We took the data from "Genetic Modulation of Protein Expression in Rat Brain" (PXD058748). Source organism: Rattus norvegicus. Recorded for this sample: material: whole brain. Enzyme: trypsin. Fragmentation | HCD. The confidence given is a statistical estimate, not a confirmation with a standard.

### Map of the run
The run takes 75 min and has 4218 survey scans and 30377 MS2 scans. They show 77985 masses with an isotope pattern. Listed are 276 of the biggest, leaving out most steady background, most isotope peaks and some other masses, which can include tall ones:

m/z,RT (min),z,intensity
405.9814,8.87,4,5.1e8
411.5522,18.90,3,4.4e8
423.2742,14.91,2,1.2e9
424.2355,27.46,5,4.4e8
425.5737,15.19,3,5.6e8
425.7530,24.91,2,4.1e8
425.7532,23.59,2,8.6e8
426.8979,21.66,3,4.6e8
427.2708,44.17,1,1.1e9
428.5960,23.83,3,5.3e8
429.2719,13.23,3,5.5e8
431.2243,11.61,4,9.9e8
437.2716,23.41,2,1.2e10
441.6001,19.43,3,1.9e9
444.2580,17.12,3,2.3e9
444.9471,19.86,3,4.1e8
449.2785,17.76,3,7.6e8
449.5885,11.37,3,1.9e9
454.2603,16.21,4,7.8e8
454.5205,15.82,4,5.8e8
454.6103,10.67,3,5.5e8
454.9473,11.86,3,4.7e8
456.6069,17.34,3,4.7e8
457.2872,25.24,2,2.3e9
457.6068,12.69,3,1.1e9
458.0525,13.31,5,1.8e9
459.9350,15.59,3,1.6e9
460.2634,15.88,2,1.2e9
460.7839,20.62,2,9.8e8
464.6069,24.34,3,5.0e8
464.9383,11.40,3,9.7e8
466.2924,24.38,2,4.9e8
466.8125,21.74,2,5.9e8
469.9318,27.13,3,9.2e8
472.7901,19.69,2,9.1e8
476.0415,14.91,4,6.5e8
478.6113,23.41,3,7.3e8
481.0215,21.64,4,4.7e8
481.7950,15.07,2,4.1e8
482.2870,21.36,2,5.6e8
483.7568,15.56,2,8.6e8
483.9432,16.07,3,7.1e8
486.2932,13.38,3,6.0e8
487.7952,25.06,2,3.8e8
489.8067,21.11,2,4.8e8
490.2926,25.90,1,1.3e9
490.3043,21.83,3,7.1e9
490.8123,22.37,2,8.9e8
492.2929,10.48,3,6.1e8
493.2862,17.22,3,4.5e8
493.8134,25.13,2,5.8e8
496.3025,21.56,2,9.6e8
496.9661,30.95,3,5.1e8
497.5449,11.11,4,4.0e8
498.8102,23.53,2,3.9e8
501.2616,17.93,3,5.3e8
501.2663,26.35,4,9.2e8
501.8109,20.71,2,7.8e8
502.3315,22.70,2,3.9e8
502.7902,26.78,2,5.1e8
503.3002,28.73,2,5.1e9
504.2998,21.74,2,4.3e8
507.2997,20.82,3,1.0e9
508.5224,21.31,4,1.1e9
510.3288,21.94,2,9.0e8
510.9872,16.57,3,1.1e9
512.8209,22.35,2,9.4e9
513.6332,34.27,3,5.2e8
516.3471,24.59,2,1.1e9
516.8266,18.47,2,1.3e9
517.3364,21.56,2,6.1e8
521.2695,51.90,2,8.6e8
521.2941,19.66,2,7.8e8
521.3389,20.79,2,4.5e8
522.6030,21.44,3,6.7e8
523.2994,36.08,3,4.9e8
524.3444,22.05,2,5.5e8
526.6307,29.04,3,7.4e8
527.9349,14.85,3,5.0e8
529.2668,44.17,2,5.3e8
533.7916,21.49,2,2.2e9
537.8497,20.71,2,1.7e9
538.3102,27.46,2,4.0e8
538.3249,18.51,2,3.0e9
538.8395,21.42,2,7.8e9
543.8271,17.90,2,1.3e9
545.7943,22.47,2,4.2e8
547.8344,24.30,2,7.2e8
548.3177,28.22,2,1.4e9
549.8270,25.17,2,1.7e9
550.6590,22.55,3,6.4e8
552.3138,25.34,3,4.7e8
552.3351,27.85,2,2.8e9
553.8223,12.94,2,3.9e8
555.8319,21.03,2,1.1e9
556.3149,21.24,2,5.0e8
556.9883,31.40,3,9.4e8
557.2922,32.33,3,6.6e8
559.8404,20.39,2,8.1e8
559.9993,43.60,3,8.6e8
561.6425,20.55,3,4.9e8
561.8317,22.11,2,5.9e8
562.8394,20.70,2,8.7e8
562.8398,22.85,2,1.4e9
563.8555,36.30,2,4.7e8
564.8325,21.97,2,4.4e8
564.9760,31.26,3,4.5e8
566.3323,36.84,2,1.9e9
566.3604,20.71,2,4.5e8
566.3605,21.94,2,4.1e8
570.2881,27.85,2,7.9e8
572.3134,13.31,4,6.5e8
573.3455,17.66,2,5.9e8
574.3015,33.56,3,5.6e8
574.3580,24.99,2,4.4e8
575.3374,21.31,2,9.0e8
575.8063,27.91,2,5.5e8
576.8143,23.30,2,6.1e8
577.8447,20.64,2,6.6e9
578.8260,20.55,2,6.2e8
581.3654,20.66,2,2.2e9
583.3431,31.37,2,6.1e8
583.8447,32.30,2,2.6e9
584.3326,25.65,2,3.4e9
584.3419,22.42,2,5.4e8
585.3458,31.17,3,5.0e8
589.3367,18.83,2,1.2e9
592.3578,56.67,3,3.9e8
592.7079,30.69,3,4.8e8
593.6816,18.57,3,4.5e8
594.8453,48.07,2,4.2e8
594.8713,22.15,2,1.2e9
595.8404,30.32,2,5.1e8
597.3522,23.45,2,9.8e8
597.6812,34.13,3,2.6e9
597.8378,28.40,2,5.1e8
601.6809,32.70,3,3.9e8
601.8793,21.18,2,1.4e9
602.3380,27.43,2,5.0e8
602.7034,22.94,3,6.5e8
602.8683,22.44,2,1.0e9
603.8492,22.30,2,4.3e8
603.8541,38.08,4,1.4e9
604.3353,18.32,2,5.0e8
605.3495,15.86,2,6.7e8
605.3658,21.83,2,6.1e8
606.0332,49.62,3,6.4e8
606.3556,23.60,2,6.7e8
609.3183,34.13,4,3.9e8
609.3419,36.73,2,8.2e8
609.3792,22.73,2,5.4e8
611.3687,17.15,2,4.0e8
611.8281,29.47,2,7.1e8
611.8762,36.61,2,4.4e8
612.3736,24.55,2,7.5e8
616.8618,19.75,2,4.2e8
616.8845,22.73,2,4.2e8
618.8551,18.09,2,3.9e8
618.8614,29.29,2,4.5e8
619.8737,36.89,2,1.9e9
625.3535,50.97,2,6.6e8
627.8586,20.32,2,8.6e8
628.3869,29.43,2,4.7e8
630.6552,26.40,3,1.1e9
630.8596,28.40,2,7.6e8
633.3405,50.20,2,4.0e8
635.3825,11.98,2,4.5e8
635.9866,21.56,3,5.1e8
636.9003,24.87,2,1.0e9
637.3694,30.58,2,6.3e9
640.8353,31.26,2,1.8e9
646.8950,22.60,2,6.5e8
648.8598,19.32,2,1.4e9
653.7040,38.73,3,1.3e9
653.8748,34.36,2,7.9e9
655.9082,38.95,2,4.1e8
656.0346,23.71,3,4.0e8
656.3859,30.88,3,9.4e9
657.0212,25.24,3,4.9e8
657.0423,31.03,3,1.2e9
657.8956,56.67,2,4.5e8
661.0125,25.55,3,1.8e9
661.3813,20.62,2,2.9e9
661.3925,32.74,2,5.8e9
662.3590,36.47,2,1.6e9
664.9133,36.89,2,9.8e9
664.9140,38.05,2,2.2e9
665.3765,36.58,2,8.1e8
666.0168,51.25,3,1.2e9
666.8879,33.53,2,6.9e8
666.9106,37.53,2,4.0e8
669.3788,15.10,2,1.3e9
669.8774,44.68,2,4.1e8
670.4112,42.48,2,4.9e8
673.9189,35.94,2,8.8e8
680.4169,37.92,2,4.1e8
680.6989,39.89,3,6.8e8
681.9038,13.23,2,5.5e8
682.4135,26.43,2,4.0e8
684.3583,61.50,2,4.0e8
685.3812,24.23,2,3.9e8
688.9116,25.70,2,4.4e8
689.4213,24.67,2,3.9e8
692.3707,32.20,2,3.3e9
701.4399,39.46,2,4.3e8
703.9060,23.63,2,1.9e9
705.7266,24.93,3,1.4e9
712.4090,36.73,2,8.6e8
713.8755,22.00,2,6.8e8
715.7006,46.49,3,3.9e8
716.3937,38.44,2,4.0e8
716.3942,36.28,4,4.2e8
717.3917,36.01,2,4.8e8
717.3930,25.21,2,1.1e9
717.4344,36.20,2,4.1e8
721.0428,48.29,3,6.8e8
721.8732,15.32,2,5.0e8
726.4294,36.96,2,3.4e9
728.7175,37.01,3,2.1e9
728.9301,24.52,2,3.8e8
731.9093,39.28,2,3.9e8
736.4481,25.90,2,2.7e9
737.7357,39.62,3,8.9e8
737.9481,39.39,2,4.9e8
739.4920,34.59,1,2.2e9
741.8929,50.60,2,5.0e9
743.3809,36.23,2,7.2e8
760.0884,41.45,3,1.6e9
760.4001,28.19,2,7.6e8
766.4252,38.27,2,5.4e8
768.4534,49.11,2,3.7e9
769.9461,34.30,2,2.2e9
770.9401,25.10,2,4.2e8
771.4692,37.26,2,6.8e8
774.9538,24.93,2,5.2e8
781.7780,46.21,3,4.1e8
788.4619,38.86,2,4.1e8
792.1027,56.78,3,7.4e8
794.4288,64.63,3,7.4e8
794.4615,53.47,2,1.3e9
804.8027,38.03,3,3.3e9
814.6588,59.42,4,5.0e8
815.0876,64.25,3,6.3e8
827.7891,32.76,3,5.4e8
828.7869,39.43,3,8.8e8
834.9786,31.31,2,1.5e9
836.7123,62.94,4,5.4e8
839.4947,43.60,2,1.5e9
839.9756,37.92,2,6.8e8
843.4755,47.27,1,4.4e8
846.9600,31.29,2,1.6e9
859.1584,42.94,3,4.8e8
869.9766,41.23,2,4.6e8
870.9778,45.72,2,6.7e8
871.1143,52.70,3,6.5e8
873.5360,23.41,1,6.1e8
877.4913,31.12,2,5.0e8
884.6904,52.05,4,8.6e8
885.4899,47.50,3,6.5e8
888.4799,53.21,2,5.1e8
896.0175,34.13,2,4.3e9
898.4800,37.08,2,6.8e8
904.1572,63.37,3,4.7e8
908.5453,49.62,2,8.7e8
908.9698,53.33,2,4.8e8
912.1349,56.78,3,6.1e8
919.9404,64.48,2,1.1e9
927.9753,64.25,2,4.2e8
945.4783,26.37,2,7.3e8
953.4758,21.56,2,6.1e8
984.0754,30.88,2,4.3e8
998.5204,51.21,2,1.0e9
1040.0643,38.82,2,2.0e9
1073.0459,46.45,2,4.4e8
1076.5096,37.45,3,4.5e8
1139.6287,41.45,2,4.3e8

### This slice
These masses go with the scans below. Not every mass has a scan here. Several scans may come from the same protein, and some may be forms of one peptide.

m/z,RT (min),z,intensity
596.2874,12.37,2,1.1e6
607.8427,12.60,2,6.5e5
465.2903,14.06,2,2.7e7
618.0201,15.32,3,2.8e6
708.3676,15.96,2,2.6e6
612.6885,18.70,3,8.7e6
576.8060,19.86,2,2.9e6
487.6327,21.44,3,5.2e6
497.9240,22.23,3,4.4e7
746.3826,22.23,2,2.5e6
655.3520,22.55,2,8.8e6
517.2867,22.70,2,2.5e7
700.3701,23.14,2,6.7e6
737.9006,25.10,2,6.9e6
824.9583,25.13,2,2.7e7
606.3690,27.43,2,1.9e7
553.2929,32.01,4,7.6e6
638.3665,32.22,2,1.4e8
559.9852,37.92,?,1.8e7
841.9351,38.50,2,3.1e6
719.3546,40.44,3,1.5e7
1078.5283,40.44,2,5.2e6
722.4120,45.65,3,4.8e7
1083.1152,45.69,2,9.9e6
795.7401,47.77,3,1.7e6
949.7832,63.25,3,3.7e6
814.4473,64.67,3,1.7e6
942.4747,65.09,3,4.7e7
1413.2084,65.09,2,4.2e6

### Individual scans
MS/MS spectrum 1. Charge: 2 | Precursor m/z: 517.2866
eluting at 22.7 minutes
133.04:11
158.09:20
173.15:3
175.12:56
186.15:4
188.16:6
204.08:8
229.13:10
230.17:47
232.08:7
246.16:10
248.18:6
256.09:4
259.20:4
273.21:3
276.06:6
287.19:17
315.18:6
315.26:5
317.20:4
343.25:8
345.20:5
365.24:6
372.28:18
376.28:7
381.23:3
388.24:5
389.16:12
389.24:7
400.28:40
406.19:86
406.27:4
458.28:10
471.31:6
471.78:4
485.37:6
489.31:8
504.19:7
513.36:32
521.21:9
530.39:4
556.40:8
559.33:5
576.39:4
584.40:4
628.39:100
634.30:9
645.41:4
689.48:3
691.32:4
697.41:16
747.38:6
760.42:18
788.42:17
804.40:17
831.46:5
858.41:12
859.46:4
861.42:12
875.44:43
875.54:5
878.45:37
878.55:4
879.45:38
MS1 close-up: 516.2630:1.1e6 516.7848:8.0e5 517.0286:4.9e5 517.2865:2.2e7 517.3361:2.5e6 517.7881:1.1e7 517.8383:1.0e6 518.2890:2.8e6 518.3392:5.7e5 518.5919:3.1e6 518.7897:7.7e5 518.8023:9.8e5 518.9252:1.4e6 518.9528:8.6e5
Top candidate: [TMT6plex]-GLLDC[Carbamidomethyl]AR
Conf.: very high
Source protein: Calcium-independent mitochondrial carrier protein SCaMC-3L (Slc25a41, B8ZHC9)
Peak assignments: b4 at 628.39, y3 at 406.19, y1 at 175.12, intact tag at 230.17, b2 at 400.28, b3 at 513.36, y1-NH3 at 158.09, a2 at 372.28, a5 at 760.42, b5 at 788.42, b1 at 287.19, y3-NH3 at 389.16, C(cam) immonium at 133.04, y2-NH3 at 229.13, y2 at 246.16, y5 at 634.30, y4 at 521.21, C[Carbamidomethyl]A-CO internal at 204.08, C[Carbamidomethyl]A internal at 232.08, y4-NH3 at 504.19, a3 at 485.37, y6 at 747.38, DC[Carbamidomethyl] internal at 276.06, a6 at 831.46, a1 at 259.20, b6 at 859.46

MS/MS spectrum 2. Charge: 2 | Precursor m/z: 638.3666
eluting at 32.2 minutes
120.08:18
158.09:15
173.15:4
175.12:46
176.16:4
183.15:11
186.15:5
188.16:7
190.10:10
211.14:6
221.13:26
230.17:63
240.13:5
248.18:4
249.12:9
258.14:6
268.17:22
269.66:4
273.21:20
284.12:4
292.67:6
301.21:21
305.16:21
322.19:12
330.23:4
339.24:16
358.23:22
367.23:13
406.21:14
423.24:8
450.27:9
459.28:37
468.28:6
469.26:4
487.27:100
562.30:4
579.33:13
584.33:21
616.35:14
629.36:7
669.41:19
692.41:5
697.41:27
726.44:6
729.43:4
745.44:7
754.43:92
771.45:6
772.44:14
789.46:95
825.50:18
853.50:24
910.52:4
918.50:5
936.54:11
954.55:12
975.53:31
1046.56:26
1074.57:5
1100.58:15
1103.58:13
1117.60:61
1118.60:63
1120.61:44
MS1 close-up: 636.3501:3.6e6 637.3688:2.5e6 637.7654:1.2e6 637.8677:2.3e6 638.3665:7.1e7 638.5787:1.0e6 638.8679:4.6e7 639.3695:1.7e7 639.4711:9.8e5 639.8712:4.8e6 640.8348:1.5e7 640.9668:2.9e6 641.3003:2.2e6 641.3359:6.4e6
Top candidate: [TMT6plex]-AGEPLGVTFR
Conf.: very high
Source protein: Protein associated with LIN7 2, MAGUK p55 family member (Pals2, B5DFE0)
Peak assignments: b3 at 487.27, y7 at 789.46, b6 at 754.43, intact tag at 230.17, y1 at 175.12, a3 at 459.28, y9 at 975.53, b5 at 697.41, TF-CO internal at 221.13, b7 at 853.50, b2 at 358.23, PLG internal at 268.17, y2-NH3 at 305.16, b1 at 301.21, b4 at 584.33, a1 at 273.21, a5 at 669.41, F immonium at 120.08, a7 at 825.50, y1-NH3 at 158.09, y3-NH3 at 406.21, y7-NH3 at 772.44, y5 at 579.33, PLGV internal at 367.23, y2 at 322.19, b8 at 954.55, PL-CO internal at 183.15, b8-H2O at 936.54, TF internal at 249.12, y3 at 423.24, precursor-H2O++ at 629.36, PL internal at 211.14, PLGVT internal at 468.28, GVT internal at 258.14, a6 at 726.44, y7-H2O at 771.45, GVT-H2O internal at 240.13, y8 at 918.50, y6 at 692.41, y5-NH3 at 562.30, GEP internal at 284.12, b3-H2O at 469.26, a2 at 330.23

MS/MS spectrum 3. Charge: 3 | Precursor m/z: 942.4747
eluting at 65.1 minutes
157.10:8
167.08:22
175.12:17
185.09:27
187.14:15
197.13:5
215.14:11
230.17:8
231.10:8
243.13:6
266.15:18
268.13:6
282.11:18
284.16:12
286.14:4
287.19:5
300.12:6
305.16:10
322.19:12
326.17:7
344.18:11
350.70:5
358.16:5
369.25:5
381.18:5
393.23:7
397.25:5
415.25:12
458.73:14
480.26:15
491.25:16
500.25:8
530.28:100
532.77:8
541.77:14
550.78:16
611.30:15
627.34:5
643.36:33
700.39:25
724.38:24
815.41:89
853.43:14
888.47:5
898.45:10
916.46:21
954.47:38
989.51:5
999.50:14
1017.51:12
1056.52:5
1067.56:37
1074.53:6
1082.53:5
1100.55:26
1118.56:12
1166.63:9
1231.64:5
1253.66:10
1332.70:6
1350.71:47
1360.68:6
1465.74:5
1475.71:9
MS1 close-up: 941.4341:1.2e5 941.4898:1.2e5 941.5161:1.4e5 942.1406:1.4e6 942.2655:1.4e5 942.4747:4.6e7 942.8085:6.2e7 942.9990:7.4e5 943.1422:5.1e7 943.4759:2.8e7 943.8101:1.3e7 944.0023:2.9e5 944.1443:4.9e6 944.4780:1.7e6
Top candidate: [TMT6plex]-GQDLGDTTTLEDPSVITEIMSAFR
Conf.: very high
Source protein: Acetyl-coenzyme A synthetase (Acss1, D3ZZN3)
Peak assignments: b3 at 530.28, b6 at 815.41, y12 at 1350.71, y8 at 954.47, y9 at 1067.56, b4 at 643.36, PS internal at 185.09, b9-H2O at 1100.55, b5 at 700.39, y6 at 724.38, PS-H2O internal at 167.08, b7 at 916.46, DPS-H2O internal at 282.11, PSV-H2O internal at 266.15, y1 at 175.12, TL-CO internal at 187.14, y5 at 611.30, y4 at 480.26, b8-H2O at 999.50, y7 at 853.43, PSV internal at 284.16, b2 at 415.25, y2 at 322.19, b9 at 1118.56, b8 at 1017.51, TL internal at 215.14, TLE internal at 344.18, y11 at 1253.66, y2-NH3 at 305.16, b7-H2O at 898.45, y10 at 1166.63, b12 at 1475.71, PS-CO internal at 157.10, TE internal at 231.10, intact tag at 230.17, TLE-H2O internal at 326.17, y3 at 393.23, y12-H2O at 1332.70, LE internal at 243.13, b11 at 1360.68, DPS internal at 300.12, LED internal at 358.16, PSVI internal at 397.25, y13 at 1465.74, b10 at 1231.64, TL-H2O internal at 197.13, b1 at 287.19, y11++ at 627.34, a7 at 888.47, a8 at 989.51, DLG internal at 286.14

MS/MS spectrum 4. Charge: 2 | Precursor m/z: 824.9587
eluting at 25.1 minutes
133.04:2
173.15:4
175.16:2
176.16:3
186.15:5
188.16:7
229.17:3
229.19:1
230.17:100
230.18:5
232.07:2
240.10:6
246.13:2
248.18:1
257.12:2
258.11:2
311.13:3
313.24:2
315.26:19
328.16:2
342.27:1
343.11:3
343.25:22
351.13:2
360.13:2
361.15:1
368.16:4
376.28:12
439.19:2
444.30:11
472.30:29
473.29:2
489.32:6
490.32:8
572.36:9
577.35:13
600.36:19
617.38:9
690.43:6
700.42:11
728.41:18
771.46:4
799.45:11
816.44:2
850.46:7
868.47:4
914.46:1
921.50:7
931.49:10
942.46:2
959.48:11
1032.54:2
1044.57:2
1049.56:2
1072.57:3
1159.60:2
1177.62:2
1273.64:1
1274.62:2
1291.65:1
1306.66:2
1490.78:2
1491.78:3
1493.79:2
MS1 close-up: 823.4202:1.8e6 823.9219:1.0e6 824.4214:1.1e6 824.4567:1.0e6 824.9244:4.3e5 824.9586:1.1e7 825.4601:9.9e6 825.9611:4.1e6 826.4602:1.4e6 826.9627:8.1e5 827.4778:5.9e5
Top candidate: [TMT6plex]-LEQQAC[Carbamidomethyl]LSNK[TMT6plex]
Conf.: very high
Source protein: SPARC/osteonectin, cwcv and kazal like domains proteoglycan 2 (Spock2, A0ABK0M3A9)
Peak assignments: intact tag at 230.17, b2 at 472.30, b1 at 343.25, b3 at 600.36, a1 at 315.26, b4 at 728.41, y3 at 577.35, y1 at 376.28, b6 at 959.48, b5 at 799.45, a2 at 444.30, a4 at 700.42, a6 at 931.49, a3 at 572.36, y2 at 490.32, y5 at 850.46, y6 at 921.50, EQ-H2O internal at 240.10, y4 at 690.43, a5 at 771.46, b7 at 1072.57, a7 at 1044.57, b8 at 1159.60, y7 at 1049.56, QQA internal at 328.16, y2-NH3 at 473.29, y8 at 1177.62, C(cam) immonium at 133.04, y9 at 1306.66, y7-NH3 at 1032.54, AC[Carbamidomethyl] internal at 232.07, b6-NH3 at 942.46, QQ internal at 257.12, precursor-NH3++ at 816.44, QAC[Carbamidomethyl] internal at 360.13, EQ internal at 258.11, b9 at 1273.64, C[Carbamidomethyl]LS internal at 361.15

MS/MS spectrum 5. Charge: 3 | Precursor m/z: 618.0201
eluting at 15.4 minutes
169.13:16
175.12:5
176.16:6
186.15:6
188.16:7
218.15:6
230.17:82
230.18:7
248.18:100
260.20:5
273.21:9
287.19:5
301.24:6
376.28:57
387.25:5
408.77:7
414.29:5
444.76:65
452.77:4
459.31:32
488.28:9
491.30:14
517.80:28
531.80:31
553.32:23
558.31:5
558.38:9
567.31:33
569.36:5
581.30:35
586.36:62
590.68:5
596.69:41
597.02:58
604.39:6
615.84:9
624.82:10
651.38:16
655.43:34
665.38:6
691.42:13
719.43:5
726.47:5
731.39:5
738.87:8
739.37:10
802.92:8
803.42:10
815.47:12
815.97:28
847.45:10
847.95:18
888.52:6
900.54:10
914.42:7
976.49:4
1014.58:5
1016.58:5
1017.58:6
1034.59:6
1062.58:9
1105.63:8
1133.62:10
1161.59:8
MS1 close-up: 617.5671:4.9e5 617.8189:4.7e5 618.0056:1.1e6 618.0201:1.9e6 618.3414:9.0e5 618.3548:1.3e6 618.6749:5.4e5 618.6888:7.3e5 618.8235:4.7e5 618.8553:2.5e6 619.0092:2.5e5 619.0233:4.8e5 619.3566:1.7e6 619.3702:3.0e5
Top candidate: [TMT6plex]-GK[TMT6plex]EDSSAPVM[Oxidation]K[TMT6plex]
Conf.: very high
Source protein: DIS3-like exonuclease 2 (Dis3l2, A0A0G2K6W6)
Peak assignments: intact tag at 230.17, b4++ at 444.76, precursor-CH4SO+++ 13C at 597.02, y1 at 376.28, precursor-CH4SO+++ at 596.69, y4-CH4SO at 655.43, b7++ at 567.31, y2-CH4SO at 459.31, b6++ at 531.80, b7 at 1133.62, y7-CH4SO at 900.54, b6 at 1062.58, y3-CH4SO at 558.38, b5++ at 488.28, b8++ at 615.84, a7 at 1105.63, b9++ at 665.38, b4 at 888.52, a6 at 1034.59, b7-H2O++ at 558.31, y5-CH4SO at 726.47, b3++ at 387.25, b1 at 287.19, y4 at 719.43

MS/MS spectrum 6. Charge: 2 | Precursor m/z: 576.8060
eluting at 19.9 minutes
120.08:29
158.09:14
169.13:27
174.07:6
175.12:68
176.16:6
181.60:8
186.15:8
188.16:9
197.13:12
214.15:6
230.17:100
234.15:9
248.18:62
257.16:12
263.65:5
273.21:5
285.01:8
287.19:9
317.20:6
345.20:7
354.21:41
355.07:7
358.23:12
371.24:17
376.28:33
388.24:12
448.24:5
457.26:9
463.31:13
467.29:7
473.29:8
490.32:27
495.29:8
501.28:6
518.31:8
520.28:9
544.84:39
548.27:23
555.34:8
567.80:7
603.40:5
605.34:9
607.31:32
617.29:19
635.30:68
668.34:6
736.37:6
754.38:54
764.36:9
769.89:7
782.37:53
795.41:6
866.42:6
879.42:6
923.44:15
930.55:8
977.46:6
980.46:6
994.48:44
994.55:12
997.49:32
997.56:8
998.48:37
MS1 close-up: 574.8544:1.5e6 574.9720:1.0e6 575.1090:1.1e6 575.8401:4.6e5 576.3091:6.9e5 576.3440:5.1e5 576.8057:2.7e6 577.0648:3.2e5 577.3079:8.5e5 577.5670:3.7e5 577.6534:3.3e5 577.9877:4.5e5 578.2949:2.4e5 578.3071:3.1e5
Top candidate: [TMT6plex]-GTC[Carbamidomethyl]SFPVR
Conf.: very high
Source protein: Numb-like protein (Numbl, A1L1I3)
Peak assignments: intact tag at 230.17, y1 at 175.12, b4 at 635.30, a5 at 754.38, b5 at 782.37, y3-NH3 at 354.21, a4 at 607.31, F immonium at 120.08, b3 at 548.27, b4-H2O at 617.29, y3 at 371.24, y1-NH3 at 158.09, b2 at 388.24, y2-NH3 at 257.16, b5-H2O at 764.36, y5 at 605.34, a3 at 520.28, b1 at 287.19, y4 at 518.31, precursor-H2O++ at 567.80, y4-NH3 at 501.28, b6 at 879.42, y7 at 866.42

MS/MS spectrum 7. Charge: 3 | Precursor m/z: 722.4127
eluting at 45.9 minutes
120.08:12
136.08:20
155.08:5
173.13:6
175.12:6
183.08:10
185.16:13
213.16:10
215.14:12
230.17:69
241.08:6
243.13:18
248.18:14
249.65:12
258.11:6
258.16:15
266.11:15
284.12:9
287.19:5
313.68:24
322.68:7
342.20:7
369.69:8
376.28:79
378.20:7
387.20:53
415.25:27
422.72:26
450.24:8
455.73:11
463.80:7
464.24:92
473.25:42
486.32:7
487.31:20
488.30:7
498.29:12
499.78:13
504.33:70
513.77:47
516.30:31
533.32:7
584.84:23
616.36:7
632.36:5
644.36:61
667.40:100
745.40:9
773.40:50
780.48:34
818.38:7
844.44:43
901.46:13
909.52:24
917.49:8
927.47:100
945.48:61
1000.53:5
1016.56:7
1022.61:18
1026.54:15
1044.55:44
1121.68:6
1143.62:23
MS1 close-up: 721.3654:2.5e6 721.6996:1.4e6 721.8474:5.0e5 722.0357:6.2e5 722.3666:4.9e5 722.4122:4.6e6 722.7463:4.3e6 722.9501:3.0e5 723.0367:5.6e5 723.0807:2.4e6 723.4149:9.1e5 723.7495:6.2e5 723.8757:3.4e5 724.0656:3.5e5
Top candidate: [TMT6plex]-GQTQEATVVLEIYQK[TMT6plex]
Conf.: very high
Source protein: Neural cell adhesion molecule 2 (Ncam2, A0ABK0LEM6)
Peak assignments: y3 at 667.40, b7-H2O at 927.47, y1 at 376.28, y2 at 504.33, intact tag at 230.17, b4 at 644.36, b7 at 945.48, b5 at 773.40, b8 at 1044.55, b6 at 844.44, y4 at 780.48, b3 at 516.30, b2 at 415.25, y5 at 909.52, b9 at 1143.62, y2-NH3 at 487.31, Y immonium at 136.08, LE internal at 243.13, y6 at 1022.61, b8-H2O at 1026.54, VL-CO internal at 185.16, b3-H2O at 498.29, LE-CO internal at 215.14, VL internal at 213.16, a5 at 745.40, a7 at 917.49, y2-H2O at 486.32, a8 at 1016.56, VLE internal at 342.20, a4 at 616.36, a3 at 488.30, QE internal at 258.11, y7 at 1121.68, b1 at 287.19

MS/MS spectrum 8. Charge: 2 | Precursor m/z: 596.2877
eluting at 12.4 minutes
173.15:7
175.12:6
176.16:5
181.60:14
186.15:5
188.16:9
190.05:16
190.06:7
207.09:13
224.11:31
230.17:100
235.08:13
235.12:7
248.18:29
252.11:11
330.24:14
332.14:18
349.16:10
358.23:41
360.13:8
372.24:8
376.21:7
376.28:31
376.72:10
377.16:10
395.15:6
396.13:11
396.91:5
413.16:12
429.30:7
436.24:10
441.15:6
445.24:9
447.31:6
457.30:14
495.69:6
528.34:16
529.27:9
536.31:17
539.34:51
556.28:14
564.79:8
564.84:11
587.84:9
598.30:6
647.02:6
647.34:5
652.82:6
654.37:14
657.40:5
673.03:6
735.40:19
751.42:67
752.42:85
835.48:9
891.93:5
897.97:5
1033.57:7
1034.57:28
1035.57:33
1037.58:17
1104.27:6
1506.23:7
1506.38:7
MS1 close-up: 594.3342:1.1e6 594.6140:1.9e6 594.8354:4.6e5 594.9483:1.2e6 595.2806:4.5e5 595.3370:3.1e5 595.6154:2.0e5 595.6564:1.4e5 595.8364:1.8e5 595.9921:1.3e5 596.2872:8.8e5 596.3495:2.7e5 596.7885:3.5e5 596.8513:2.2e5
Top candidate: [Acetyl]-M[Oxidation]NHPDYK[TMT6plex]
Conf.: very high
Source protein: DIS3-like exonuclease 2 (Dis3l2, A0A0G2K6W6)
Peak assignments: intact tag at 230.17, y4 at 751.42, y2 at 539.34, y1 at 376.28, b1 at 190.05, y3 at 654.37, a3 at 413.16, NHP internal at 349.16, b3-CH4SO at 377.16, y4++ at 376.21, b3 at 441.15

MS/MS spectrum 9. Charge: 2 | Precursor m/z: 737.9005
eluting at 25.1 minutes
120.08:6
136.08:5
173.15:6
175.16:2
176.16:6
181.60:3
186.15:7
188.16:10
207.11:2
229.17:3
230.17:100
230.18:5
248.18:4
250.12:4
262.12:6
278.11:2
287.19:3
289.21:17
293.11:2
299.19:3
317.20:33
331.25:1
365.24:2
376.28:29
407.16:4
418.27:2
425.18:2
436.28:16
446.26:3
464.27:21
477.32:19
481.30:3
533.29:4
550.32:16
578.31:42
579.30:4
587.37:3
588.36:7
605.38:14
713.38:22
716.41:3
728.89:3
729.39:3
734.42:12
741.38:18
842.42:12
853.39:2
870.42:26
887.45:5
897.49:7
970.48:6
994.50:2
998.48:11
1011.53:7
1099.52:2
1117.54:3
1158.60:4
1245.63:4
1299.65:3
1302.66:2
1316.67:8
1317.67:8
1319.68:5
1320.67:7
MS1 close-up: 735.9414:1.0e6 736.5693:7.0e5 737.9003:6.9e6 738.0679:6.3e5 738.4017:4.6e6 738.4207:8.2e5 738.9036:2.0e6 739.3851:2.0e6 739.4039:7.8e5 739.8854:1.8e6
Top candidate: [TMT6plex]-SFNYEQTK[TMT6plex]
Conf.: very high
Source protein: Protocadherin 17 (Predicted) (Pcdh17, A6HU20)
Peak assignments: intact tag at 230.17, b3 at 578.31, b1 at 317.20, y1 at 376.28, b5 at 870.42, a4 at 713.38, b2 at 464.27, y2 at 477.32, b4 at 741.38, a1 at 289.21, a2 at 436.28, a3 at 550.32, y3 at 605.38, y4 at 734.42, a5 at 842.42, b6 at 998.48, y3-NH3 at 588.36, y5 at 897.49, y6 at 1011.53, a6 at 970.48, FN internal at 262.12, F immonium at 120.08, Y immonium at 136.08, NYE internal at 407.16, NY-CO internal at 250.12, y7 at 1158.60, precursor-NH3++ at 729.39, y4-H2O at 716.41, b2-H2O at 446.26, y3-H2O at 587.37, precursor-H2O++ at 728.89, y6-NH3 at 994.50, b7 at 1099.52, NY internal at 278.11, YE internal at 293.11, FNY internal at 425.18, b5-NH3 at 853.39

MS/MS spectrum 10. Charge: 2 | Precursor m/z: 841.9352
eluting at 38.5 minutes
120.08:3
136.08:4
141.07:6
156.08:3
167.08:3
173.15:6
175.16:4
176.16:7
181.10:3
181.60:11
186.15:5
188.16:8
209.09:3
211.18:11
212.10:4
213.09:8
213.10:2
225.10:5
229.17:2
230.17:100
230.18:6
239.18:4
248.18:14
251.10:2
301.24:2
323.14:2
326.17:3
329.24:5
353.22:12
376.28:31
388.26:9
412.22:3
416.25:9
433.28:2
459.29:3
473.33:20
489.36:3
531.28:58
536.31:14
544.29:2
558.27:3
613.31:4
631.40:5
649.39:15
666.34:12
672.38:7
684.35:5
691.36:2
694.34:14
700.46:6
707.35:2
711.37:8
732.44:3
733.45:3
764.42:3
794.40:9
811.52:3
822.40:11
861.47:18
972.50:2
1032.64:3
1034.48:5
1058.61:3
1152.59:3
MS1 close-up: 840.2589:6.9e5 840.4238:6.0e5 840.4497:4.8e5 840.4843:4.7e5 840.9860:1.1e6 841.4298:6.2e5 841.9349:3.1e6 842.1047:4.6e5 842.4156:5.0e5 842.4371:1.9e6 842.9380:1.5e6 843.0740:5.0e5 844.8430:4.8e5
Top candidate: [TMT6plex]-WDYQPDIC[Carbamidomethyl]K[TMT6plex]
Conf.: very high
Source protein: Ring finger protein 113A1 (Rnf113a1, Q5PPN1)
Peak assignments: intact tag at 230.17, b2 at 531.28, y1 at 376.28, y5 at 861.47, y3 at 649.39, y2 at 536.31, b3 at 694.34, a3 at 666.34, b4 at 822.40, b1 at 416.25, a4 at 794.40, a1 at 388.26, b6 at 1034.48, Y immonium at 136.08, PDI internal at 326.17, y4 at 764.42, y7 at 1152.59, y6-NH3 at 972.50

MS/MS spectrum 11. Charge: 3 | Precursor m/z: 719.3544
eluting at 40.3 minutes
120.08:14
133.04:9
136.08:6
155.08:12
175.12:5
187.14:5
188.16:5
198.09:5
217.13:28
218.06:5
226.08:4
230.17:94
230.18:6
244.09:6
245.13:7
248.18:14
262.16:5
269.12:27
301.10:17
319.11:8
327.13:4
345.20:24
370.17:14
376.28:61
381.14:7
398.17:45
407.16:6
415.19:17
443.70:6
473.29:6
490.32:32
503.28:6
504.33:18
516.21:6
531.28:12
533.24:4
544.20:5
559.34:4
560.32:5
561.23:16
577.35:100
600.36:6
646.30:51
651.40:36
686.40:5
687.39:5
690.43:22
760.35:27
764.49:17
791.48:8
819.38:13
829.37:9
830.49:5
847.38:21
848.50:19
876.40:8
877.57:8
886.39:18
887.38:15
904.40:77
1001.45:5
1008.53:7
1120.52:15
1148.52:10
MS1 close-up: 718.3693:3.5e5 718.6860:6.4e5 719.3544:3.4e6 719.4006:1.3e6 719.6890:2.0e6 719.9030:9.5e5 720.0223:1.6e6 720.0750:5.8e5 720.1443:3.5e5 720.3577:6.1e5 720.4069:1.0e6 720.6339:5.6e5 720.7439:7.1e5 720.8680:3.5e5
Top candidate: [TMT6plex]-DWDNSGPFC[Carbamidomethyl]GTISNK[TMT6plex]
Conf.: very high
Source protein: Protein associated with LIN7 2, MAGUK p55 family member (Pals2, B5DFE0)
Peak assignments: y3 at 577.35, intact tag at 230.17, b6 at 904.40, y1 at 376.28, b3 at 646.30, y2 at 490.32, PF-CO internal at 217.13, b4 at 760.35, b1 at 345.20, y4 at 690.43, b5 at 847.38, y6 at 848.50, b6-H2O at 886.39, C[Carbamidomethyl]GT-H2O internal at 301.10, a8 at 1120.52, b6-NH3 at 887.38, F immonium at 120.08, a5 at 819.38, GP internal at 155.08, b2 at 531.28, b8 at 1148.52, b5-H2O at 829.37, C(cam) immonium at 133.04, C[Carbamidomethyl]GT internal at 319.11, a6 at 876.40, y5 at 791.48, PF internal at 245.13, y7 at 1008.53, a2 at 503.28, y2-NH3 at 473.29, y6-H2O at 830.49, b7 at 1001.45, y3-NH3 at 560.32, C[Carbamidomethyl]G internal at 218.06, y3-H2O at 559.34

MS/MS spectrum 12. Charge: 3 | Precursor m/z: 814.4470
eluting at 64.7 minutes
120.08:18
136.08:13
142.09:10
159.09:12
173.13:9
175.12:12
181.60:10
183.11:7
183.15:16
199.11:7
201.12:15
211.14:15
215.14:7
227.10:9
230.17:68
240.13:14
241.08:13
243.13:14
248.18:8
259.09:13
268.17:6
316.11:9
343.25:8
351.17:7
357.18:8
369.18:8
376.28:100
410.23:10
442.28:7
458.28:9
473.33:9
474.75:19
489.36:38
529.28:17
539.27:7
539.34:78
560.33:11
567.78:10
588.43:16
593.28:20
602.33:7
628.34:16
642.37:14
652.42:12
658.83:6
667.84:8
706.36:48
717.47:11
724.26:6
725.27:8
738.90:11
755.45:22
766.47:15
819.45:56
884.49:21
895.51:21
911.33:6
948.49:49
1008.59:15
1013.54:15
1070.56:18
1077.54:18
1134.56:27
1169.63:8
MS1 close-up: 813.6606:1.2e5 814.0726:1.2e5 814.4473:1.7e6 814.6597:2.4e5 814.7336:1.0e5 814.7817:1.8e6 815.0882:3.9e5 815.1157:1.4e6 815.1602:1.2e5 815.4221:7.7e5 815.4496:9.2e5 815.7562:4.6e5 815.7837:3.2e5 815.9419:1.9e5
Top candidate: [TMT6plex]-M[Oxidation]TDLLEEGVTVIENIYK[TMT6plex]
Conf.: very high
Source protein: Syntaxin binding protein 3 (Stxbp3, Q99PV2)
Peak assignments: y1 at 376.28, y2 at 539.34, intact tag at 230.17, b5 at 819.45, b6 at 948.49, b4 at 706.36, b8 at 1134.56, b5-CH4SO at 755.45, b6-CH4SO at 884.49, y5 at 895.51, b3 at 593.28, b8-CH4SO at 1070.56, b7 at 1077.54, b3-CH4SO at 529.28, b7-CH4SO at 1013.54, y6 at 1008.59, y4 at 766.47, VT internal at 201.12, LE internal at 243.13, b4-CH4SO at 642.37, EE internal at 259.09, Y immonium at 136.08, EE-H2O internal at 241.08, y3 at 652.42, EEG internal at 316.11, VT-CO internal at 173.13, b9-CH4SO at 1169.63, IEN internal at 357.18, LE-CO internal at 215.14, VT-H2O internal at 183.11

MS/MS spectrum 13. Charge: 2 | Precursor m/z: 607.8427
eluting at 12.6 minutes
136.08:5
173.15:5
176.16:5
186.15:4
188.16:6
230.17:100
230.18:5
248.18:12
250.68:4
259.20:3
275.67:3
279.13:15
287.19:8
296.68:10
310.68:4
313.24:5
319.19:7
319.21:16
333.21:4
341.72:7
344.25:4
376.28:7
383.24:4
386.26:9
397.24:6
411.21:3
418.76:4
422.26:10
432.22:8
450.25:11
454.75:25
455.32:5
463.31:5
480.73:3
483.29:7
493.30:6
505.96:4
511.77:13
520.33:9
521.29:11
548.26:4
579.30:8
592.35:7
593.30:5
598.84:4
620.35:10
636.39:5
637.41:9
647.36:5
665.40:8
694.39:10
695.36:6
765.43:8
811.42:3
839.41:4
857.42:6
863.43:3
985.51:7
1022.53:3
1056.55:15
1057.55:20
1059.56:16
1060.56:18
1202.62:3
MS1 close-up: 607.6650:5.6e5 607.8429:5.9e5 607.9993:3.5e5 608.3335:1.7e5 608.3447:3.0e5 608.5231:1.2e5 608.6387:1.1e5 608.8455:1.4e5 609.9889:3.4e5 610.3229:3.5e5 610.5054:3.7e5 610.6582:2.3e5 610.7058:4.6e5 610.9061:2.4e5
Top candidate: [TMT6plex]-GYASSGSK[TMT6plex]
Conf.: very high
Source protein: Serine and arginine rich splicing factor 12 (Srsf12, A0A8I6A854)
Peak assignments: intact tag at 230.17, b3 at 521.29, b2 at 450.25, y5 at 694.39, a2 at 422.26, y3 at 520.33, b1 at 287.19, y6 at 765.43, y1 at 376.28, a3 at 493.30, b5 at 695.36, Y immonium at 136.08, y2 at 463.31, precursor-H2O++ at 598.84, b7 at 839.41, a7 at 811.42, a1 at 259.20

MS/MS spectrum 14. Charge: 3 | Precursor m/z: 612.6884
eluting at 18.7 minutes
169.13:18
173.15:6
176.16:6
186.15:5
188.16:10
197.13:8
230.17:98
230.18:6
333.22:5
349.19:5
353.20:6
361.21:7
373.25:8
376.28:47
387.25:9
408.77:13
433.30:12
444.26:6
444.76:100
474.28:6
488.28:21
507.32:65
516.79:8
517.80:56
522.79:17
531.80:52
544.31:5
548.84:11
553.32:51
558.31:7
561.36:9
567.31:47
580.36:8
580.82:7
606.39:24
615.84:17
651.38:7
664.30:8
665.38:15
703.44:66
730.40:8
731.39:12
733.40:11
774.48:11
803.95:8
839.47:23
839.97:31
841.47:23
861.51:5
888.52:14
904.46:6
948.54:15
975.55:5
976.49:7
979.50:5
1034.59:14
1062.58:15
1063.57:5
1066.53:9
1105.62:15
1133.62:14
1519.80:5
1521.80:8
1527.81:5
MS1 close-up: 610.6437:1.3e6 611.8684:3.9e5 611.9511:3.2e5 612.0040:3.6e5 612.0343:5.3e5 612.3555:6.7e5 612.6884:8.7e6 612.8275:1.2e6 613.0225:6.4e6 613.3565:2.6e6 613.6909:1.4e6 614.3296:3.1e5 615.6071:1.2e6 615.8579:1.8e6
Relative to scan 5, this peptide measures about 16.00 Da lighter. Shared peaks include scan 5's b5++, b6, b6++, b7, b7++, b8++, b9++ and y1. Shifted by that mass: that scan's y4 to 703.44.
Top candidate: [TMT6plex]-GK[TMT6plex]EDSSAPVMK[TMT6plex]
Conf.: very high
Source protein: DIS3-like exonuclease 2 (Dis3l2, A0A0G2K6W6)
Peak assignments: b4++ at 444.76, intact tag at 230.17, y4 at 703.44, y2 at 507.32, b6++ at 531.80, b7++ at 567.31, y1 at 376.28, y3 at 606.39, b5++ at 488.28, PV-CO internal at 169.13, b8++ at 615.84, b6-H2O++ at 522.79, a7 at 1105.62, b6 at 1062.58, b9++ at 665.38, y7 at 948.54, a6 at 1034.59, b7 at 1133.62, b4 at 888.52, y5 at 774.48, b3++ at 387.25, PV internal at 197.13, b7-H2O++ at 558.31, b5 at 975.55, y6 at 861.51, y8 at 1063.57

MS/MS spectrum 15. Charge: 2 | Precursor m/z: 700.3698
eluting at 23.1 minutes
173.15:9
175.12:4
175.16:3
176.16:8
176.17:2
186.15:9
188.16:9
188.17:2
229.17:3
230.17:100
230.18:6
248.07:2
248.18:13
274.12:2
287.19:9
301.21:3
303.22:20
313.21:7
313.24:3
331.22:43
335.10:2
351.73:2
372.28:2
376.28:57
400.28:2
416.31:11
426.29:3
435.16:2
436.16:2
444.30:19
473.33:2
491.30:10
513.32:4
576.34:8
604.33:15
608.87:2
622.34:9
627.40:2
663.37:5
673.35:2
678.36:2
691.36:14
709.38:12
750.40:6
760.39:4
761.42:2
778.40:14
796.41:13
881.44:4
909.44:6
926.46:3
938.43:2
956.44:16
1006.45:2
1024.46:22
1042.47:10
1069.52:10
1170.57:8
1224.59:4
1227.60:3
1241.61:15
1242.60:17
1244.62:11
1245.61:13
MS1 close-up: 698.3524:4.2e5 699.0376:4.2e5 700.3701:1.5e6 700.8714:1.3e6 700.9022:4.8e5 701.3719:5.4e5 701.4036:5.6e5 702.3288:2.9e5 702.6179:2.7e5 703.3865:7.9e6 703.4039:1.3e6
Top candidate: [TMT6plex]-TIC[Carbamidomethyl]SSMDK[TMT6plex]
Conf.: very high
Source protein: histidine--tRNA ligase (Hars2, F1M9C9)
Peak assignments: intact tag at 230.17, y1 at 376.28, b1 at 331.22, b7 at 1024.46, a1 at 303.22, b2 at 444.30, y6 at 956.44, b3 at 604.33, b4 at 691.36, b5 at 778.40, y5 at 796.41, y4 at 709.38, a2 at 416.31, y2 at 491.30, y7 at 1069.52, y3 at 622.34, a3 at 576.34, a5 at 750.40, b6 at 909.44, a4 at 663.37, a6 at 881.44, b5-H2O at 760.39, b2-H2O at 426.29, b4-H2O at 673.35, C[Carbamidomethyl]S internal at 248.07, b7-H2O at 1006.45, IC[Carbamidomethyl] internal at 274.12, y6-H2O at 938.43, C[Carbamidomethyl]SS internal at 335.10

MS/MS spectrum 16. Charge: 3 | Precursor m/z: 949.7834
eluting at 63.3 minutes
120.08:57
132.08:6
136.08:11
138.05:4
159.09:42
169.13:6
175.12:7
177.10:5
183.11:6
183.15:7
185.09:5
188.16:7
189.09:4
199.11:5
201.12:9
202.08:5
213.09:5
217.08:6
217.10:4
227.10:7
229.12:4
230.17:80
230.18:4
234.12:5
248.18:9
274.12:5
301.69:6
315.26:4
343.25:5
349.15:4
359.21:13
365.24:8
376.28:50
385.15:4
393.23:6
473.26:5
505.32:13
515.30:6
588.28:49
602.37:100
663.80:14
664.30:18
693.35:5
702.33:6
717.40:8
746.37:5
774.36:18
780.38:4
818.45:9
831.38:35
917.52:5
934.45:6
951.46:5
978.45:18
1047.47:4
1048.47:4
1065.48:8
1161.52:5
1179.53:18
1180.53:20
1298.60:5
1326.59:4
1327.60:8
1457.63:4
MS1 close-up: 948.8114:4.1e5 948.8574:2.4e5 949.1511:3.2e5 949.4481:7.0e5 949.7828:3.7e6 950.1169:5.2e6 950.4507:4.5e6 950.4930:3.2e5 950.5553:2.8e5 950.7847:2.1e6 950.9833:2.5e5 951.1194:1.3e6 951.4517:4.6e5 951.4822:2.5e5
Top candidate: [TMT6plex]-ENDWGFSNFMAWSEVTDPEK[TMT6plex]
Conf.: very high
Source protein: Ubiquitin carboxyl-terminal hydrolase 7 (Usp7, Q4VSI4)
Peak assignments: y3 at 602.37, intact tag at 230.17, F immonium at 120.08, y1 at 376.28, b3 at 588.28, W immonium at 159.09, b5 at 831.38, b8 13C at 1180.53, b8 at 1179.53, b6 at 978.45, b4 at 774.36, y2 at 505.32, b1 at 359.21, y5 at 818.45, VT internal at 201.12, b7 at 1065.48, y4 at 717.40, PE internal at 227.10, VT-H2O internal at 183.11, SE internal at 217.08, y3++ at 301.69, a9 at 1298.60, WS internal at 274.12, b8-H2O at 1161.52, PE-CO internal at 199.11, DP-CO internal at 185.09, b2 at 473.26, DP internal at 213.09, y6 at 917.52, SN internal at 202.08, a4 at 746.37, b7-H2O 13C at 1048.47, EV internal at 229.12, FSN internal at 349.15, b10 at 1457.63, SE-CO internal at 189.09, b9 at 1326.59, b7-H2O at 1047.47

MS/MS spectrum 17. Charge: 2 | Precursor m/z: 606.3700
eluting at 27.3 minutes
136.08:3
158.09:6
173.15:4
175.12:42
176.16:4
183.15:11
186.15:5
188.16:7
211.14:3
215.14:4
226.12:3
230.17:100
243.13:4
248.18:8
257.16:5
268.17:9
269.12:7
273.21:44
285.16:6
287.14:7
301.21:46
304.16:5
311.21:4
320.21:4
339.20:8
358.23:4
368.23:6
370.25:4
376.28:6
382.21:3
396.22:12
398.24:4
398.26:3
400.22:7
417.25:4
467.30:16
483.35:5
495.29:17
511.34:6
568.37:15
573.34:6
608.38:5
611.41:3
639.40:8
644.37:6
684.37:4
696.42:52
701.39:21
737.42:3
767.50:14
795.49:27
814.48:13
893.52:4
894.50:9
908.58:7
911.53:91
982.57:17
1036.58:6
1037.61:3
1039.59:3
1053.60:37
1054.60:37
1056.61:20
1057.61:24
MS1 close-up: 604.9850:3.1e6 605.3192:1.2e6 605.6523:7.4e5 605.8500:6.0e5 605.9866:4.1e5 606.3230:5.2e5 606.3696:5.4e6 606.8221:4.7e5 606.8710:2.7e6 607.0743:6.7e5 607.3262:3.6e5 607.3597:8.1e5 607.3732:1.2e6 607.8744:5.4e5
Top candidate: [TMT6plex]-APLGAGVIER
Conf.: very high
Source protein: LysM and putative peptidoglycan-binding domain-containing protein 2 (Lysmd2, A0A8J8XSR6)
Peak assignments: intact tag at 230.17, y9 at 911.53, b6 at 696.42, b1 at 301.21, a1 at 273.21, y1 at 175.12, b7 at 795.49, y7 at 701.39, PLGAGV internal at 495.29, b4 at 568.37, a7 at 767.50, y8 at 814.48, PLGAG internal at 396.22, PL-CO internal at 183.15, y9-NH3 at 894.50, PLG internal at 268.17, PLGA internal at 339.20, b5 at 639.40, y2-NH3 at 287.14, y3-NH3 at 400.22, b8 at 908.58, b3 at 511.34, y1-NH3 at 158.09, y5 at 573.34, GAGV internal at 285.16, y6 at 644.37, y2 at 304.16, a3 at 483.35, y9-H2O at 893.52, IE internal at 243.13, y3 at 417.25, IE-CO internal at 215.14, y7-NH3 at 684.37, PL internal at 211.14, a5 at 611.41, b2 at 398.26, b9 at 1037.61

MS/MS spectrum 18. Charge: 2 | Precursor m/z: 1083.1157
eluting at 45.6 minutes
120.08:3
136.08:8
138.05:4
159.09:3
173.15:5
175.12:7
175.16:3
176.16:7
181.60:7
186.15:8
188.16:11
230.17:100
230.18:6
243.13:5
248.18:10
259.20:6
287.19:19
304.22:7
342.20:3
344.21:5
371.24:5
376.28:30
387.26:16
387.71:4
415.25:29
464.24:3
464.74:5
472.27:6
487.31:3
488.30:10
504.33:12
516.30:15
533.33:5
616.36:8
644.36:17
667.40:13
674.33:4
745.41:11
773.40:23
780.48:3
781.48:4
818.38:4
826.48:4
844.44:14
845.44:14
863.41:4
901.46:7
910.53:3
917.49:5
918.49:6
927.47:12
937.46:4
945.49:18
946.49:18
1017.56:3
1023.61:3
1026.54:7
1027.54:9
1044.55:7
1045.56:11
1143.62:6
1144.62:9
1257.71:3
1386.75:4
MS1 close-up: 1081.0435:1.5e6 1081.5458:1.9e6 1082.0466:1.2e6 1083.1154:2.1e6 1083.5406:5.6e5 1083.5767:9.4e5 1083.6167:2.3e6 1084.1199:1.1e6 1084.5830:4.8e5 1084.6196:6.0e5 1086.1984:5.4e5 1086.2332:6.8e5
The same neutral mass as scan 7, in a different charge state and at about the same time. Recurring here: that scan's b6, b7, b8, b9, y1, y2, y3 and y4.
Top candidate: [TMT6plex]-GQTQEATVVLEIYQK[TMT6plex]
Conf.: very high
Source protein: Neural cell adhesion molecule 2 (Ncam2, A0ABK0LEM6)
Peak assignments: intact tag at 230.17, y1 at 376.28, b2 at 415.25, b5 at 773.40, b1 at 287.19, b7 13C at 946.49, b7 at 945.49, b4 at 644.36, a2 at 387.26, b3 at 516.30, b6 13C at 845.44, b6 at 844.44, y3 at 667.40, y2 at 504.33, b7-H2O at 927.47, a5 at 745.41, a3 at 488.30, Y immonium at 136.08, a4 at 616.36, b8 at 1044.55, b8-H2O at 1026.54, b9 at 1143.62, a1 at 259.20, a7 13C at 918.49, LE internal at 243.13, a7 at 917.49, y2-NH3 at 487.31, VLE internal at 342.20, y4 at 780.48

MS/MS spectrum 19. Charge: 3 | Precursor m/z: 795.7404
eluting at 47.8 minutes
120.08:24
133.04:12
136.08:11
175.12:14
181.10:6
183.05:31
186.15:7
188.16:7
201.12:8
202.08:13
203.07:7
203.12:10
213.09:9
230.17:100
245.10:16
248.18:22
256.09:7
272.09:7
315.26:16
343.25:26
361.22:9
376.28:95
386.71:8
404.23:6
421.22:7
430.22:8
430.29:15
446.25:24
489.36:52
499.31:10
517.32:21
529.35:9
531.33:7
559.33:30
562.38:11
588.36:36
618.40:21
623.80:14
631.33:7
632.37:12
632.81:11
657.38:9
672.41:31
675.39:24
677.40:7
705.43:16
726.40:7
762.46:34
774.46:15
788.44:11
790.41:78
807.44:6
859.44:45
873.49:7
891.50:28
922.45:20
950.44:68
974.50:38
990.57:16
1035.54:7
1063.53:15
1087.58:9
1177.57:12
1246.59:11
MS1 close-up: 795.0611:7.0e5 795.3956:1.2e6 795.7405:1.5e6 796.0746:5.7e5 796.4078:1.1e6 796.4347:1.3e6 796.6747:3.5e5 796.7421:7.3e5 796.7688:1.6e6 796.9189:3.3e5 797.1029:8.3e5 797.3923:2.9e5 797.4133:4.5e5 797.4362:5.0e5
Top candidate: [TMT6plex]-ISSASDC[Carbamidomethyl]INSMVEGSELK[TMT6plex]
Conf.: very high
Source protein: Phosphoinositide phospholipase C (Plcl2, F1M324)
Peak assignments: intact tag at 230.17, y1 at 376.28, b6 at 790.41, b7 at 950.44, y2 at 489.36, b4 at 588.36, y5 at 762.46, y6 at 891.50, b1 at 343.25, b5 at 675.39, b3 at 517.32, y3 at 618.40, a7 at 922.45, y4 at 705.43, y7 at 990.57, a1 at 315.26, b2 at 430.29, b8 at 1063.53, NS internal at 202.08, C(cam) immonium at 133.04, b9 at 1177.57, b10-H2O at 1246.59, b3-H2O at 499.31, b5-H2O at 657.38, y6-H2O at 873.49, SD internal at 203.07, a8 at 1035.54

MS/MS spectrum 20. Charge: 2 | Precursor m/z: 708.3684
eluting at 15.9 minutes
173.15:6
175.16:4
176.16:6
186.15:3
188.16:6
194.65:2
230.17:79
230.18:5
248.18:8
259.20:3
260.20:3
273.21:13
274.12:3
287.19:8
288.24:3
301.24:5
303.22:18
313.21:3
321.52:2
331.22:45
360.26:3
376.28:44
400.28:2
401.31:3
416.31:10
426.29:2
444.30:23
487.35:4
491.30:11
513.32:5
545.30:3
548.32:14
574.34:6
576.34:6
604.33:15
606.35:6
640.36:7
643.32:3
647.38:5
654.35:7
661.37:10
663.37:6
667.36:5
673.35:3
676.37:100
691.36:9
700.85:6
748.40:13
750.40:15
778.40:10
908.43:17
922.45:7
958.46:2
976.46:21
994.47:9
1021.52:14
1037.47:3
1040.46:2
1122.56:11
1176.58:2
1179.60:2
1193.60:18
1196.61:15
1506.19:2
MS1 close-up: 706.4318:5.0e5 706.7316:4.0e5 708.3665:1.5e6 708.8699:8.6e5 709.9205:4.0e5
Against scan 15, this peptide measures about 16.00 Da heavier. Recurring here: that scan's b1, b2, b3, b4, b5, y1 and y2. Moved by the same mass: that scan's b7 to 1040.46.
Top candidate: [TMT6plex]-TIC[Carbamidomethyl]SSM[Oxidation]DK[TMT6plex]
Conf.: very high
Source protein: histidine--tRNA ligase (Hars2, F1M9C9)
Peak assignments: precursor-CH4SO++ at 676.37, intact tag at 230.17, b1 at 331.22, y1 at 376.28, b2 at 444.30, b7-CH4SO at 976.46, a1 at 303.22, y6-CH4SO at 908.43, b3 at 604.33, a5 at 750.40, y7-CH4SO at 1021.52, y5-CH4SO at 748.40, y2 at 491.30, a2 at 416.31, b5 at 778.40, y4-CH4SO at 661.37, b4 at 691.36, a4 at 663.37, a3 at 576.34, y3-CH4SO at 574.34, b4-H2O at 673.35, b7 at 1040.46, b2-H2O at 426.29

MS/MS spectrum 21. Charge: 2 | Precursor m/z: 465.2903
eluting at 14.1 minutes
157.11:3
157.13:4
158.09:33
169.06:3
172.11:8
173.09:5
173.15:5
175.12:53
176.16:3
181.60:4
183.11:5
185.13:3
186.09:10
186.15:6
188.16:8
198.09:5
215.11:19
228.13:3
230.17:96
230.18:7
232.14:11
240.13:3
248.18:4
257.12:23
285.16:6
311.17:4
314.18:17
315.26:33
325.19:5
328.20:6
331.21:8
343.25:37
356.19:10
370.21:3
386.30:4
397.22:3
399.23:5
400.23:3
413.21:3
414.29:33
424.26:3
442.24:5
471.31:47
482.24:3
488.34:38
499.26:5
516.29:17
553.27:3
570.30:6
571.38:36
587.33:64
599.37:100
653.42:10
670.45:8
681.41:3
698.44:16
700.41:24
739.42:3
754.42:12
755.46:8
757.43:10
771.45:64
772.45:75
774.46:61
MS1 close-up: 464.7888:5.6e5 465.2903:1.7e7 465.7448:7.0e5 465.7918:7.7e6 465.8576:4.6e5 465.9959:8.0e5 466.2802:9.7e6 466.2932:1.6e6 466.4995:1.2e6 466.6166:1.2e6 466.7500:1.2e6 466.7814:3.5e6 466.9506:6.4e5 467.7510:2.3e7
Top candidate: [TMT6plex]-IAGQVGR
Conf.: very high
Source protein: F-box protein 41 (Fbxo41, A0A0G2K9A9)
Peak assignments: b4 at 599.37, intact tag at 230.17, y6 at 587.33, y1 at 175.12, b3 at 471.31, b1 at 343.25, a4 at 571.38, y1-NH3 at 158.09, b2 at 414.29, a1 at 315.26, AGQ internal at 257.12, y2-NH3 at 215.11, y3-NH3 at 314.18, y5 at 516.29, b5 at 698.44, y2 at 232.14, AGQV internal at 356.19, GQ internal at 186.09, b6 at 755.46, a5 at 670.45, y3 at 331.21, y6-NH3 at 570.30, GQV internal at 285.16, y5-NH3 at 499.26, y4-NH3 at 442.24, a2 at 386.30, b5-NH3 at 681.41, y1-H2O at 157.11, QV internal at 228.13

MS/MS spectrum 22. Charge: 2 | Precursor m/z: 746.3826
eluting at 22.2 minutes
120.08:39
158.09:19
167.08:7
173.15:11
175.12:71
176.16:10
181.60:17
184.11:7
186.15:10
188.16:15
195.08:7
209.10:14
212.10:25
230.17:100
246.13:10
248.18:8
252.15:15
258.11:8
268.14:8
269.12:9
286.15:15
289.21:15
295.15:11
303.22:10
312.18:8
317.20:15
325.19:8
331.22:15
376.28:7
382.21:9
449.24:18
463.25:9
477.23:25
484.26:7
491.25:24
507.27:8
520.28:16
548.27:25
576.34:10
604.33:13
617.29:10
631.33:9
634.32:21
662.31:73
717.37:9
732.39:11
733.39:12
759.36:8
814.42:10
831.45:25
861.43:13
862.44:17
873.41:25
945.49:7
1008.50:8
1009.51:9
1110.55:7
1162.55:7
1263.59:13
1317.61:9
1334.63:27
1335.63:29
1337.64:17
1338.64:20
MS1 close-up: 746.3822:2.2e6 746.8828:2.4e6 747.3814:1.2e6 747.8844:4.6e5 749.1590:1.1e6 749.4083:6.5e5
Top candidate: [TMT6plex]-TC[Carbamidomethyl]IQEFTAHR
Conf.: very high
Source protein: Striatin (Strn, P70483)
Peak assignments: intact tag at 230.17, y1 at 175.12, F immonium at 120.08, b2 at 491.25, y1-NH3 at 158.09, b1 at 331.22, b3 at 604.33, b5 at 861.43, b4 at 732.39, y2-NH3 at 295.15, a3 at 576.34, a1 at 303.22, y5 at 631.33, a2 at 463.25, b6 13C at 1009.51, y2 at 312.18, b6 at 1008.50, y4 at 484.26
Probable second peptide in the scan: [TMT6plex]-SC[Carbamidomethyl]ANPNLGFQR [z=2] - b2 at 477.23, y4 at 507.27, b3 at 548.27, b4 at 662.31, b5 at 759.36, y7 at 831.45, b6 at 873.41, y8 at 945.49

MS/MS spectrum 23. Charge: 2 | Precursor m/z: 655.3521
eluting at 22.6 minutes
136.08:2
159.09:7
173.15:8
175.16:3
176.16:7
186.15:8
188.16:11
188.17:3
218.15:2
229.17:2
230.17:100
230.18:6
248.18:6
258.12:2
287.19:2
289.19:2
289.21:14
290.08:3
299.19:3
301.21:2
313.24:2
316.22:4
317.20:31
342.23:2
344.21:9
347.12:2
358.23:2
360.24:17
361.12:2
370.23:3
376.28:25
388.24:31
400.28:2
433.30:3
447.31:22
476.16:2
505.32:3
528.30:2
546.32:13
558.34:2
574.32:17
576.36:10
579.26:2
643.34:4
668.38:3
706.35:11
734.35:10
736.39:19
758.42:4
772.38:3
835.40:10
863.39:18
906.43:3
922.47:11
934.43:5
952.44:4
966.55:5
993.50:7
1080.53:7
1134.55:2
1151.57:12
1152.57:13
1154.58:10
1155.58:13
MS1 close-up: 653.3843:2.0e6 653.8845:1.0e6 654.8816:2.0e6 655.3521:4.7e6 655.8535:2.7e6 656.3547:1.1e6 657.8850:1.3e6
Top candidate: [TMT6plex]-SAWC[Carbamidomethyl]EAK[TMT6plex]
Conf.: very high
Source protein: Neuroblastoma suppressor of tumorigenicity 1 (Nbl1, Q06880)
Peak assignments: intact tag at 230.17, b2 at 388.24, b1 at 317.20, y1 at 376.28, y2 at 447.31, y4 at 736.39, b5 at 863.39, b3 at 574.32, a2 at 360.24, a1 at 289.21, a3 at 546.32, y5 at 922.47, a4 at 706.35, y3 at 576.36, a5 at 835.40, b4 at 734.35, y6 at 993.50, W immonium at 159.09, b6 at 934.43, b2-H2O at 370.23, a6 at 906.43, C[Carbamidomethyl]E internal at 290.08, y3-H2O at 558.34, AW internal at 258.12, WC[Carbamidomethyl] internal at 347.12, C[Carbamidomethyl]EA internal at 361.12, WC[Carbamidomethyl]E internal at 476.16

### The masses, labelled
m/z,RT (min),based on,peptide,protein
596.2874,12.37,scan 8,[Acetyl]-M[Oxidation]NHPDYK[TMT6plex],Dis3l2
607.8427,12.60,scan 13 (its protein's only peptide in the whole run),[TMT6plex]-GYASSGSK[TMT6plex],Srsf12 (rests on one peptide)
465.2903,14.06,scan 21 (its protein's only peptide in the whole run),[TMT6plex]-IAGQVGR,Fbxo41 (rests on one peptide)
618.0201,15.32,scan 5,[TMT6plex]-GK[TMT6plex]EDSSAPVM[Oxidation]K[TMT6plex],Dis3l2
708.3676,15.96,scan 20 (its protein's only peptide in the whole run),[TMT6plex]-TIC[Carbamidomethyl]SSM[Oxidation]DK[TMT6plex],Hars2 (rests on one peptide)
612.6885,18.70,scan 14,[TMT6plex]-GK[TMT6plex]EDSSAPVMK[TMT6plex],Dis3l2
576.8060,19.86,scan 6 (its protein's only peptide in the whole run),[TMT6plex]-GTC[Carbamidomethyl]SFPVR,Numbl (rests on one peptide)
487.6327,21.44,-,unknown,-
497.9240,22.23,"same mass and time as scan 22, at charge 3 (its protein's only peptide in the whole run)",[TMT6plex]-TC[Carbamidomethyl]IQEFTAHR,Strn (rests on one peptide)
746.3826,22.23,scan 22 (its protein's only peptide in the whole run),[TMT6plex]-TC[Carbamidomethyl]IQEFTAHR,Strn (rests on one peptide)
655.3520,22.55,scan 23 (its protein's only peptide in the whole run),[TMT6plex]-SAWC[Carbamidomethyl]EAK[TMT6plex],Nbl1 (rests on one peptide)
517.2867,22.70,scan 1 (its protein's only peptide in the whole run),[TMT6plex]-GLLDC[Carbamidomethyl]AR,Slc25a41 (rests on one peptide)
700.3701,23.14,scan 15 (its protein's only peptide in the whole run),[TMT6plex]-TIC[Carbamidomethyl]SSMDK[TMT6plex],Hars2 (rests on one peptide)
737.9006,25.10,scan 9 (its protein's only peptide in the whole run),[TMT6plex]-SFNYEQTK[TMT6plex],Pcdh17 (rests on one peptide)
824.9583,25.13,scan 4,[TMT6plex]-LEQQAC[Carbamidomethyl]LSNK[TMT6plex],Spock2
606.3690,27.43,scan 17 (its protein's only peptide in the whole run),[TMT6plex]-APLGAGVIER,Lysmd2 (rests on one peptide)
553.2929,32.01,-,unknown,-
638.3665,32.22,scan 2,[TMT6plex]-AGEPLGVTFR,Pals2
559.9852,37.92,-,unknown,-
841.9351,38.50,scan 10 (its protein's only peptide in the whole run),[TMT6plex]-WDYQPDIC[Carbamidomethyl]K[TMT6plex],Rnf113a1 (rests on one peptide)
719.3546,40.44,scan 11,[TMT6plex]-DWDNSGPFC[Carbamidomethyl]GTISNK[TMT6plex],Pals2
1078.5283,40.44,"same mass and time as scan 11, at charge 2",[TMT6plex]-DWDNSGPFC[Carbamidomethyl]GTISNK[TMT6plex],Pals2
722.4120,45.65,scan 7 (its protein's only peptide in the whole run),[TMT6plex]-GQTQEATVVLEIYQK[TMT6plex],Ncam2 (rests on one peptide)
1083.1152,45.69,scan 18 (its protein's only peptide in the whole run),[TMT6plex]-GQTQEATVVLEIYQK[TMT6plex],Ncam2 (rests on one peptide)
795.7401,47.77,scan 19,[TMT6plex]-ISSASDC[Carbamidomethyl]INSMVEGSELK[TMT6plex],Plcl2
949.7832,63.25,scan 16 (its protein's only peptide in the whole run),[TMT6plex]-ENDWGFSNFMAWSEVTDPEK[TMT6plex],Usp7 (rests on one peptide)
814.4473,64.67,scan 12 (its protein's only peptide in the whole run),[TMT6plex]-M[Oxidation]TDLLEEGVTVIENIYK[TMT6plex],Stxbp3 (rests on one peptide)
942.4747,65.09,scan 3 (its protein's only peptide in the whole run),[TMT6plex]-GQDLGDTTTLEDPSVITEIMSAFR,Acss1 (rests on one peptide)
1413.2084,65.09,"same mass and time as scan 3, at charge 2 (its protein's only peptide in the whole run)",[TMT6plex]-GQDLGDTTTLEDPSVITEIMSAFR,Acss1 (rests on one peptide)

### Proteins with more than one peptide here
- Scans 2 and 11: 2 peptides of Protein associated with LIN7 2, MAGUK p55 family member (Pals2, B5DFE0). These scans cover residues 163-172 and 316-330 of its 566 residues.
- Scans 5, 8 and 14: 2 peptides of DIS3-like exonuclease 2 (Dis3l2, A0A0G2K6W6). These scans cover residues 1-7 and 213-223 of its 890 residues.